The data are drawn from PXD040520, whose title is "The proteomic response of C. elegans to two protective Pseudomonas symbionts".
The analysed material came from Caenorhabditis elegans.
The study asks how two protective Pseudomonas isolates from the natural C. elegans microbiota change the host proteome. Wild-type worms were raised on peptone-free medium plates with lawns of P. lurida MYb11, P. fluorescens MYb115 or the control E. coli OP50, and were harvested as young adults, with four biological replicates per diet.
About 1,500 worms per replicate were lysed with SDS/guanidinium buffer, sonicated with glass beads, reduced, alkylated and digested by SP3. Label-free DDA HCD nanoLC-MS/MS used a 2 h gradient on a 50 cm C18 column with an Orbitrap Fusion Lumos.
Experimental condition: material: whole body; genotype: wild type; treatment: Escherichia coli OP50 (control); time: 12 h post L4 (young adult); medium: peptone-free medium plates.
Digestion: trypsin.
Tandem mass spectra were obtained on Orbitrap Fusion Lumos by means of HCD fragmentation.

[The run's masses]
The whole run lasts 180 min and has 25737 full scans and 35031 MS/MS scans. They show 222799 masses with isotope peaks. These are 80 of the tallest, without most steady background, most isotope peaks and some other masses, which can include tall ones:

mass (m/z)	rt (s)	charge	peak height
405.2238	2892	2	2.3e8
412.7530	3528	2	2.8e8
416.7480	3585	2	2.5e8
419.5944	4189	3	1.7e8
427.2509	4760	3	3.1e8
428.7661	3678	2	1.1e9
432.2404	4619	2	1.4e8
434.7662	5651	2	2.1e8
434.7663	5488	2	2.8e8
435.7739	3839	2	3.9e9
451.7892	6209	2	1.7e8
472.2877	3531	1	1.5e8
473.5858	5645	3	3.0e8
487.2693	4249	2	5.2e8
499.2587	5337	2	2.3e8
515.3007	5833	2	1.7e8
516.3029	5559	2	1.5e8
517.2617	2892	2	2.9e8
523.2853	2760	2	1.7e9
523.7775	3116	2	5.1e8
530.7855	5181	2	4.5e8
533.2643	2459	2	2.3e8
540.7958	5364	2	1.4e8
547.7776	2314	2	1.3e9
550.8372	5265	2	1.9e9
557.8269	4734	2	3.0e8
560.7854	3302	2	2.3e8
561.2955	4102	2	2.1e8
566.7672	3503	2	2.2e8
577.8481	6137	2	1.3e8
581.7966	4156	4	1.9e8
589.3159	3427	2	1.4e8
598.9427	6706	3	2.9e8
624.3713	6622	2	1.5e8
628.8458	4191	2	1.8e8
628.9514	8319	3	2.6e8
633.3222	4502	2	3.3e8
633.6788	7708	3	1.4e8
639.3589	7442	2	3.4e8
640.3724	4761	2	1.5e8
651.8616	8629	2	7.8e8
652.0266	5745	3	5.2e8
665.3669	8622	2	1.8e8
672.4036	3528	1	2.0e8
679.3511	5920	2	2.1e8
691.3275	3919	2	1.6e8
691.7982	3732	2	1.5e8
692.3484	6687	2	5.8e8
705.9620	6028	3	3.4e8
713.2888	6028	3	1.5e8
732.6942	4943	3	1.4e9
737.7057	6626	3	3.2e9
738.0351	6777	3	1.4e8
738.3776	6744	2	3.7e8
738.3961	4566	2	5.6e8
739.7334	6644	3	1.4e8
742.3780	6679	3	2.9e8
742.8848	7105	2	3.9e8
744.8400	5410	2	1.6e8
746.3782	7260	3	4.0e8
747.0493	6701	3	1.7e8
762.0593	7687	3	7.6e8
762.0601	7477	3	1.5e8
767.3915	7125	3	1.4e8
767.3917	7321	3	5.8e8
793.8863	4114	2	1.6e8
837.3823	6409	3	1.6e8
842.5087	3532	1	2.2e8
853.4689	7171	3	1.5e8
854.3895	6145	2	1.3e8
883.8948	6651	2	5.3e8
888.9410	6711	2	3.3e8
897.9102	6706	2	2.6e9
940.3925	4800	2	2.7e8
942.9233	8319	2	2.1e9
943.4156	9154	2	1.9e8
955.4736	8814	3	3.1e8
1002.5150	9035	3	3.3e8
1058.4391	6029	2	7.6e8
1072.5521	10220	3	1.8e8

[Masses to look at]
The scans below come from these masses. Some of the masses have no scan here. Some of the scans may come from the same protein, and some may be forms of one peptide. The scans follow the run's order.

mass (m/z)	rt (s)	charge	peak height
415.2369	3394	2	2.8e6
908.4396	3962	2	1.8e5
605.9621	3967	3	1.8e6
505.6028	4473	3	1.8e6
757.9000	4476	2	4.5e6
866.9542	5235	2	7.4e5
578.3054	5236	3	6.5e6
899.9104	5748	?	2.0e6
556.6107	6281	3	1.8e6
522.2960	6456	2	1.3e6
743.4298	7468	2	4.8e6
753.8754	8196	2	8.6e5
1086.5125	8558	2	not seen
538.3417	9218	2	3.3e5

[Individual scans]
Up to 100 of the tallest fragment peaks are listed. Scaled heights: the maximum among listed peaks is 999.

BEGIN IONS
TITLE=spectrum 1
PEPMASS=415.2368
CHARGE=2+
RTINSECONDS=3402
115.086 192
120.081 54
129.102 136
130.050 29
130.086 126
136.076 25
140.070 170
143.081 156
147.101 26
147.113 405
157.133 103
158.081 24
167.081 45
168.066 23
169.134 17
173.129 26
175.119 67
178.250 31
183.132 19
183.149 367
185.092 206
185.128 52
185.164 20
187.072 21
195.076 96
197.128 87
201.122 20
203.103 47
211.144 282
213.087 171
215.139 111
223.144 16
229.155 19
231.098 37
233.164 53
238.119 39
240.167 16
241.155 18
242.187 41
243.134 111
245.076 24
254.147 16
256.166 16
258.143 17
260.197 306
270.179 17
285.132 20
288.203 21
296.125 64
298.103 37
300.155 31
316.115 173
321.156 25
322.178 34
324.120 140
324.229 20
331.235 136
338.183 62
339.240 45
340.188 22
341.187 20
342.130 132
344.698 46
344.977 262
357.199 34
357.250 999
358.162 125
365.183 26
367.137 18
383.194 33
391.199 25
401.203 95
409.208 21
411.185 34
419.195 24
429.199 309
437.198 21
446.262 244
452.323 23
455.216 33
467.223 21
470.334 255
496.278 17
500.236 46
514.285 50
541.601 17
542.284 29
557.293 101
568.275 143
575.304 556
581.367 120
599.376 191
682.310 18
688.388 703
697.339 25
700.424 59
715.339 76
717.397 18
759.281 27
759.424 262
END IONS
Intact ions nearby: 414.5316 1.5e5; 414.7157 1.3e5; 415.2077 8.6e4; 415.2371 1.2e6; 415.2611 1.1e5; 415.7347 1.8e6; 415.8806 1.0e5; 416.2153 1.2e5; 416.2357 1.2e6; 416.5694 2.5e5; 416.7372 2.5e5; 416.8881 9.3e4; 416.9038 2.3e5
Ranked matches:
1. ETELPIK	secure
Assignments: y(1)-18 at 129.102; y(1)-17 at 130.086; y(1) at 147.113; a(2) at 203.103; b(2)-18 at 213.087; b(2) at 231.098; y(2)-18 at 242.187; y(2) at 260.197; int(ELP-18) at 322.178; int(LPI) at 324.229; y(3)-18 at 339.240; int(ELP) at 340.188; b(3)-18 at 342.130; y(3) at 357.250; y(4)-18 at 452.323; b(4)-18 at 455.216; y(4) at 470.334; y(5)-18 at 581.367; y(5) at 599.376; y(6) at 700.424
Apparently also in the isolation window: AALEDAIK (2+, m/z 415.73): b(2) at 143.081; b(3) at 256.166; y(3) at 331.235; y(4) at 446.262; b(5) at 500.236; y(5) at 575.304; y(6) at 688.388; y(7) at 759.424

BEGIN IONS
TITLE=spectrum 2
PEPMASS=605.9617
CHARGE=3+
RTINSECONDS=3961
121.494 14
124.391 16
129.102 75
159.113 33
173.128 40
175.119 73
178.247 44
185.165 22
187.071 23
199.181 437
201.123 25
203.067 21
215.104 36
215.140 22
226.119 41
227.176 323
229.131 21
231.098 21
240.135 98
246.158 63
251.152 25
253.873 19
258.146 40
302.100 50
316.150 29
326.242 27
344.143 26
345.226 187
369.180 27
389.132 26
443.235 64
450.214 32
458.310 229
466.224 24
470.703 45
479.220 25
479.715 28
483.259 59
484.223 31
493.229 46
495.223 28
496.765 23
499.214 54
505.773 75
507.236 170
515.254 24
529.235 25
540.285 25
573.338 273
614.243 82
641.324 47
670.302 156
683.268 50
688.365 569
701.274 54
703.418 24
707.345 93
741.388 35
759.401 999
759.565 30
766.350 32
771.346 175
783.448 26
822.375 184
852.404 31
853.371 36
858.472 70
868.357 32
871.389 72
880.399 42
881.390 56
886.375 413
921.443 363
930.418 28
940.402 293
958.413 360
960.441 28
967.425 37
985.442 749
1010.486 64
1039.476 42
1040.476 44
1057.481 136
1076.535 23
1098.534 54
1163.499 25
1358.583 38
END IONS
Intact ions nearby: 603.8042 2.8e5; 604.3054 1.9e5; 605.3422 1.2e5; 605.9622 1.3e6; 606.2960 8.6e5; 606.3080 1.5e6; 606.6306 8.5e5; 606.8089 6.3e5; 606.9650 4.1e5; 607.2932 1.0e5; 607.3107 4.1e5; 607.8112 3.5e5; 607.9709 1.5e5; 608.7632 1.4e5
Ranked matches:
1. KEPQGTDDSVADDIVAR	secure
Assignments: y(1) at 175.119; int(AD) at 187.071; int(DS) at 203.067; int(PQ) at 226.119; y(2)-17 at 229.131; b(2)-18 at 240.135; y(2) at 246.158; b(2) at 258.146; int(ADD) at 302.100; y(3) at 345.226; int(GTDD) at 389.132; y(4) at 458.310; b(9)-18^2 at 470.703; b(9)^2 at 479.715; b(4) at 483.259; int(PQGTD) at 499.214; b(5) at 540.285; y(5) at 573.338; int(PQGTDD) at 614.243; b(6) at 641.324; y(6) at 688.365; y(7)-18 at 741.388; y(7) at 759.401; b(8)-18 at 853.371; y(8) at 858.472; b(8) at 871.389; a(9) at 930.418; b(9)-18 at 940.402; b(9) at 958.413; b(10)-18 at 1039.476; b(10)-18 M+1 at 1040.476; b(10) at 1057.481; b(13) at 1358.583

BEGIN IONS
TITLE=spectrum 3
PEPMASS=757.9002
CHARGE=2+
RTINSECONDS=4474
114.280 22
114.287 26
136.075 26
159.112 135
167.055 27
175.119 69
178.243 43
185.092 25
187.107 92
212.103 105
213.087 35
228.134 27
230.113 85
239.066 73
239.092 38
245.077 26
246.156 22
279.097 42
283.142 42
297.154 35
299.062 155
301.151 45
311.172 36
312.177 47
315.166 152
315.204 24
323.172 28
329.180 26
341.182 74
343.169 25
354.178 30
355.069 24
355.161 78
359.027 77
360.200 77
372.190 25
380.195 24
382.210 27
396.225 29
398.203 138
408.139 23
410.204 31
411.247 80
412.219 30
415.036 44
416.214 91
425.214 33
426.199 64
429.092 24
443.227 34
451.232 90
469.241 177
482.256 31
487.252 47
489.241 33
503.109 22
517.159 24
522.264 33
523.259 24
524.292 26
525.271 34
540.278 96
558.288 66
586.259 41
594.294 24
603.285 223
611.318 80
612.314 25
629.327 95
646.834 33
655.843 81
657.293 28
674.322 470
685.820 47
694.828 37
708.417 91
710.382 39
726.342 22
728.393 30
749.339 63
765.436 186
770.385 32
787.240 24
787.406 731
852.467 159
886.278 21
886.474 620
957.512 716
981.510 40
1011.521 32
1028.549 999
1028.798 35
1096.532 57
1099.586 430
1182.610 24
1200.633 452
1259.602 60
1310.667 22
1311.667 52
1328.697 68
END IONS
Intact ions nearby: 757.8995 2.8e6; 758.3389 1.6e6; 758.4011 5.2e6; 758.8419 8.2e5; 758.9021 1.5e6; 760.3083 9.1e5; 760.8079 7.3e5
Ranked matches:
1. SVQTAAAVIANENAR	secure
Assignments: a(2) at 159.112; y(1) at 175.119; b(2) at 187.107; int(QT-18) at 212.103; int(VQ) at 228.134; int(QT) at 230.113; y(2) at 246.156; int(QTA-18) at 283.142; b(3)-18 at 297.154; int(QTA) at 301.151; int(VQT-18) at 311.172; b(3) at 315.166; int(VQT) at 329.180; y(3)-17 at 343.169; y(3) at 360.200; int(QTAA) at 372.190; b(4)-18 at 398.203; b(4) at 416.214; b(5)-18 at 469.241; b(5) at 487.252; y(4) at 489.241; b(6)-18 at 540.278; b(6) at 558.288; y(5)-17 at 586.259; y(5) at 603.285; b(7)-18 at 611.318; b(7) at 629.327; y(13)-18^2 at 655.843; y(6)-17 at 657.293; y(6) at 674.322; b(8)-18 at 710.382; b(8) at 728.393; y(7)-17 at 770.385; y(7) at 787.406; y(8) at 886.474; y(9) at 957.512; y(10)-17 at 1011.521; y(10) at 1028.549; y(11) at 1099.586; y(12) at 1200.633; y(13)-17 at 1311.667; y(13) at 1328.697

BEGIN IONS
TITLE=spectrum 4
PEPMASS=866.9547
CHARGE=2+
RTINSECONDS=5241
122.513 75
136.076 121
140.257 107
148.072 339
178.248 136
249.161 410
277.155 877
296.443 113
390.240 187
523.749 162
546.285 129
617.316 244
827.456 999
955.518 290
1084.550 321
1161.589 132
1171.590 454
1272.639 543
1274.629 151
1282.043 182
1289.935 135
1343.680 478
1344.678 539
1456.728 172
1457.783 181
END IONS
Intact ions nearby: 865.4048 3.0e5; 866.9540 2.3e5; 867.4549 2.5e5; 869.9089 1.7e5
Ranked matches:
1. YLIATSEQPIAAYHR	secure
Assignments: immonium Y at 136.076; a(2) at 249.161; b(2) at 277.155; b(3) at 390.240; y(4) at 546.285; y(5) at 617.316; y(7) at 827.456; y(8) at 955.518; y(9) at 1084.550; y(10) at 1171.590; y(11) at 1272.639; y(12) at 1343.680; y(12) M+1 at 1344.678

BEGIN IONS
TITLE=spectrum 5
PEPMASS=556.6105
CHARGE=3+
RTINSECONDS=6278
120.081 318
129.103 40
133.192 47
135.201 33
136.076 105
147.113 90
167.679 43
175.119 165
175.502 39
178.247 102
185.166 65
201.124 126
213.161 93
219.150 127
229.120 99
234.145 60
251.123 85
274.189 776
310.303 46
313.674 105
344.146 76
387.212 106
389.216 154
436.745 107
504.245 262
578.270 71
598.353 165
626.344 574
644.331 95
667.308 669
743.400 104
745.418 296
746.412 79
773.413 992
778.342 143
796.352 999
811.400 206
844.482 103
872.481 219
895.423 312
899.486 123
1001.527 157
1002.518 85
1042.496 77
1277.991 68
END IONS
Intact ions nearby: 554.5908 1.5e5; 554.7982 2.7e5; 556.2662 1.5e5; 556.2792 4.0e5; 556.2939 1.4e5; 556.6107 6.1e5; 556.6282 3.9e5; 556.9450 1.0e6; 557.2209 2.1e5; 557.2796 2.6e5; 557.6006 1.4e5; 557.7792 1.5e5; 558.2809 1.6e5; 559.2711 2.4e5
Ranked matches:
1. RPPGFAFVEYDDVR	secure
Assignments: immonium F at 120.081; immonium Y at 136.076; y(1) at 175.119; int(VE-28) at 201.124; int(VE) at 229.120; y(2) at 274.189; b(6)^2 at 313.674; b(7)^2 at 387.212; y(3) at 389.216; b(8)^2 at 436.745; y(4) at 504.245; a(6) at 598.353; b(6) at 626.344; y(5) at 667.308; a(7) at 745.418; b(7) at 773.413; y(6)-18 at 778.342; y(6) at 796.352; a(8) at 844.482; b(8) at 872.481; y(7) at 895.423; b(9) at 1001.527; y(8) at 1042.496

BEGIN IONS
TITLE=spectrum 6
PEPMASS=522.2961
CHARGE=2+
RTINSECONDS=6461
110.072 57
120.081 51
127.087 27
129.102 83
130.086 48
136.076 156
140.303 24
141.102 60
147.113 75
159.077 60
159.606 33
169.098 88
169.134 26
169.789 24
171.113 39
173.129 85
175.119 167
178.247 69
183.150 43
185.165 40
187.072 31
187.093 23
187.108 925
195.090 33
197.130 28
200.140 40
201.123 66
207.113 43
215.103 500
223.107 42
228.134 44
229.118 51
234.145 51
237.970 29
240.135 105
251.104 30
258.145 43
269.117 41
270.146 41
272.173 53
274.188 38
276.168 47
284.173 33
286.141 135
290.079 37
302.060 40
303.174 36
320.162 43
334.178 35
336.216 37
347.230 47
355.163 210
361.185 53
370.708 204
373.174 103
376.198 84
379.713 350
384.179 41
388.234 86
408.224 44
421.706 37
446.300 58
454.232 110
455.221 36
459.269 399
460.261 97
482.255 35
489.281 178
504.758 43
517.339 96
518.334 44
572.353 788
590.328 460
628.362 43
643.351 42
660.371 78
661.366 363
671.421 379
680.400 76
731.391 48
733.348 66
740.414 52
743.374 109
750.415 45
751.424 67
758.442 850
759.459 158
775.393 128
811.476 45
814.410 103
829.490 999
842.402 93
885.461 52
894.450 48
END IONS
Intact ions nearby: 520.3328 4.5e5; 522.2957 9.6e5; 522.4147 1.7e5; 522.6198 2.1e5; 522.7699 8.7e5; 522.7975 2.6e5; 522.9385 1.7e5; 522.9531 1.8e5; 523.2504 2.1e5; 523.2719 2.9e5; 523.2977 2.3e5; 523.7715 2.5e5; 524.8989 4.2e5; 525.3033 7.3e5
Ranked matches:
1. DVASVLANVR	secure
Assignments: int(AS) at 159.077; int(VA) at 171.113; y(1) at 175.119; a(2) at 187.108; b(2) at 215.103; a(3) at 258.145; y(2) at 274.188; b(3) at 286.141; y(6)^2 at 336.216; b(4)-18 at 355.163; b(4) at 373.174; y(3) at 388.234; b(5)-18 at 454.232; y(4) at 459.269; y(5) at 572.353; y(6) at 671.421; y(8)-18 at 811.476; y(8) at 829.490

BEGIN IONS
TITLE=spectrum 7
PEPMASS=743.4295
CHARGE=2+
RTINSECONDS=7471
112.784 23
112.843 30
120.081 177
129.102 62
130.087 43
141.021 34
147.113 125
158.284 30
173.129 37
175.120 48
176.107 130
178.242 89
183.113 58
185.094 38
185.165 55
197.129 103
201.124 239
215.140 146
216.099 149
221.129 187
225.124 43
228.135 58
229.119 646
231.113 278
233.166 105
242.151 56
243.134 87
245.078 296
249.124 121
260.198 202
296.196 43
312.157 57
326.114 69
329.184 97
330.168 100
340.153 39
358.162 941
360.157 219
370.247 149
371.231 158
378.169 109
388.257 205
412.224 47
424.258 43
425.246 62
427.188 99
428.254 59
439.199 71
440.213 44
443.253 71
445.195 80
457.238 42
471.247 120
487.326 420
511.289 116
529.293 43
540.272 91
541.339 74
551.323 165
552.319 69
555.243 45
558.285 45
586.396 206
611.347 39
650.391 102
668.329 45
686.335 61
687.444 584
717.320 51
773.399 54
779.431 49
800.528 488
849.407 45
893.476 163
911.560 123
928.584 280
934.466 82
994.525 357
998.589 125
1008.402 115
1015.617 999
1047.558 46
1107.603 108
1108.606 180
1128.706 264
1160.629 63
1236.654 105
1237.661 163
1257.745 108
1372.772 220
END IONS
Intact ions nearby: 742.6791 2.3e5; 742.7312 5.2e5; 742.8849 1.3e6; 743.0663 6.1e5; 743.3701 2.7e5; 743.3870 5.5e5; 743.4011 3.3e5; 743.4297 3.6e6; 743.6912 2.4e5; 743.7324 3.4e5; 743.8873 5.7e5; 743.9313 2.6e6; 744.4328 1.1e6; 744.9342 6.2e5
Ranked matches:
1. IDELSQLTVVQLK	secure
Assignments: y(1)-18 at 129.102; y(1)-17 at 130.087; y(1) at 147.113; int(LT-18) at 197.129; a(2) at 201.124; int(LT) at 215.140; int(SQ) at 216.099; int(EL-18) at 225.124; int(VQ) at 228.135; b(2) at 229.119; int(QL) at 242.151; int(EL) at 243.134; int(DE) at 245.078; y(2) at 260.198; int(LSQ) at 329.184; a(3) at 330.168; b(3)-18 at 340.153; b(3) at 358.162; y(3)-18 at 370.247; y(3)-17 at 371.231; y(3) at 388.257; int(TVVQ) at 428.254; a(4) at 443.253; int(DELS) at 445.195; b(4) at 471.247; y(4) at 487.326; b(5)-18 at 540.272; b(5) at 558.285; y(5) at 586.396; b(6)-18 at 668.329; b(6) at 686.335; y(6) at 687.444; y(7) at 800.528; y(8)-17 at 911.560; y(8) at 928.584; y(9)-17 at 998.589; y(9) at 1015.617; y(10) at 1128.706; y(11) at 1257.745; y(12) at 1372.772
Apparently also in the isolation window: FTEITNEVSGFIK (2+, m/z 742.89): b(2) at 249.124; b(3) at 378.169; y(5) at 551.323; y(6) at 650.391; y(7) at 779.431; y(8) at 893.476; y(9) at 994.525; y(10) at 1107.603; y(11) at 1236.654

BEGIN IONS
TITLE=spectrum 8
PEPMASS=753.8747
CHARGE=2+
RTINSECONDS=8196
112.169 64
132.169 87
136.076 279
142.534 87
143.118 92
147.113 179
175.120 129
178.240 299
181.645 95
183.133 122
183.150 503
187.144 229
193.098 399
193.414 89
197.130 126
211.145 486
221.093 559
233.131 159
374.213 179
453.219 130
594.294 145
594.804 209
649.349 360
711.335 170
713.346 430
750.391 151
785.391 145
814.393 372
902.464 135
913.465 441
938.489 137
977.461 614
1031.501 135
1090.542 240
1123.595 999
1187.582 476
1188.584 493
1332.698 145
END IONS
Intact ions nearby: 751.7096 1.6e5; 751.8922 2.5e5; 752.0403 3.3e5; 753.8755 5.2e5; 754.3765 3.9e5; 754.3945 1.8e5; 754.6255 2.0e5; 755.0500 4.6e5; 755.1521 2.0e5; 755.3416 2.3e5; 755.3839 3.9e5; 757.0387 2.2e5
Ranked matches:
1. GYVPLYTPFFM[Oxidation]R	secure
Assignments: immonium Y at 136.076; y(1) at 175.120; a(2) at 193.098; b(2) at 221.093; y(9)^2 at 594.294; y(5)-64 at 649.349; y(5) at 713.346; y(6)-64 at 750.391; y(6) at 814.393; y(7)-64 at 913.465; y(7) at 977.461; y(8) at 1090.542; y(9)-64 at 1123.595; y(9) at 1187.582; y(9) M+1 at 1188.584

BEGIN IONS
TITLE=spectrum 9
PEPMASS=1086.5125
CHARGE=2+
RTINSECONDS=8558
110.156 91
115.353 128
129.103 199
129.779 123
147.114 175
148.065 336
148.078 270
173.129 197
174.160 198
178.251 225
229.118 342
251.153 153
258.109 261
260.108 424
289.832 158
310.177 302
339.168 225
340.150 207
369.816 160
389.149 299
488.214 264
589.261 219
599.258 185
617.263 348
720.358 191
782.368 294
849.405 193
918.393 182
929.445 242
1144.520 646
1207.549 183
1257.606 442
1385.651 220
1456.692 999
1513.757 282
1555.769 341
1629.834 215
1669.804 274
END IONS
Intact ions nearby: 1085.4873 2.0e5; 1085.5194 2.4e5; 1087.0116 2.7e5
Ranked matches:
1. EVMQEVAQLSQFDDELYK	secure
Assignments: y(1)-18 at 129.103; y(1) at 147.114; b(2) at 229.118; int(QE) at 258.109; int(MQ) at 260.108; y(2) at 310.177; int(MQE) at 389.149; b(4) at 488.214; b(5)-18 at 599.258; b(5) at 617.263; y(6) at 782.368; y(9) at 1144.520; y(10) at 1257.606; y(11) at 1385.651; y(12) at 1456.692; y(13) at 1555.769

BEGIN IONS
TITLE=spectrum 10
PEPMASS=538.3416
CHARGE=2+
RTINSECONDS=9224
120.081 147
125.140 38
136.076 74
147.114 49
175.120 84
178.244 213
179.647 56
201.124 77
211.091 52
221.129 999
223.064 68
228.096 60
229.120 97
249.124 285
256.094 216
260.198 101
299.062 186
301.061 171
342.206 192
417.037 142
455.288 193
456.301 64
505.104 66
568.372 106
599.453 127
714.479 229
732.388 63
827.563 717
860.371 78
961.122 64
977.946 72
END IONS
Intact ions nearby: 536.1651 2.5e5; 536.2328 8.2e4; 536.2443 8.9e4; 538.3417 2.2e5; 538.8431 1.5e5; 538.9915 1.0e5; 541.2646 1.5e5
Ranked matches:
1. TFLDILLIK	secure
Assignments: immonium F at 120.081; y(1) at 147.114; int(LD-28) at 201.124; a(2) at 221.129; int(LD) at 229.120; b(2) at 249.124; y(2) at 260.198; int(LDI) at 342.206; int(LDIL) at 455.288; y(5) at 599.453; y(6) at 714.479; y(7) at 827.563

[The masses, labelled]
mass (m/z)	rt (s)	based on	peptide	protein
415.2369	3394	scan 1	ETELPIK	sars-1 (or a close relative)
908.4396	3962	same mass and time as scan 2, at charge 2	KEPQGTDDSVADDIVAR	sars-1
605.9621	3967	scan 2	KEPQGTDDSVADDIVAR	sars-1
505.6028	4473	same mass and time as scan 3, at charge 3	SVQTAAAVIANENAR	sars-1
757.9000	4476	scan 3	SVQTAAAVIANENAR	sars-1
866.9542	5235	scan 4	YLIATSEQPIAAYHR	sars-1
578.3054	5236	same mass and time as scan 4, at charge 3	YLIATSEQPIAAYHR	sars-1
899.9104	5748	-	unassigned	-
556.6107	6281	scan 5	RPPGFAFVEYDDVR	rsp-6
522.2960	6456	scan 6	DVASVLANVR	VWFA domain-containing protein (Q9N5F6)
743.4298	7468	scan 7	IDELSQLTVVQLK	sars-1
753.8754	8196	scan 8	GYVPLYTPFFM[Oxidation]R	sars-1
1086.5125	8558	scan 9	EVMQEVAQLSQFDDELYK	sars-1
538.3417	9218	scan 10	TFLDILLIK	VWFA domain-containing protein (Q9N5F6)

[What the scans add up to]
- Scans 1, 2, 3, 4, 7, 8 and 9: 7 peptides of Probable serine--tRNA ligase, cytoplasmic (sars-1, Q18678). These scans cover residues 71-87, 93-105, 115-129, 219-230, 232-249, 267-281 and 287-293 of its 487 residues. 1 of the peptides could also come from a close relative.
- Scans 6 and 10: 2 peptides of VWFA domain-containing protein (CELE_R193.2, Q9N5F6). These scans cover residues 1119-1127 and 1182-1191 of its 1897 residues.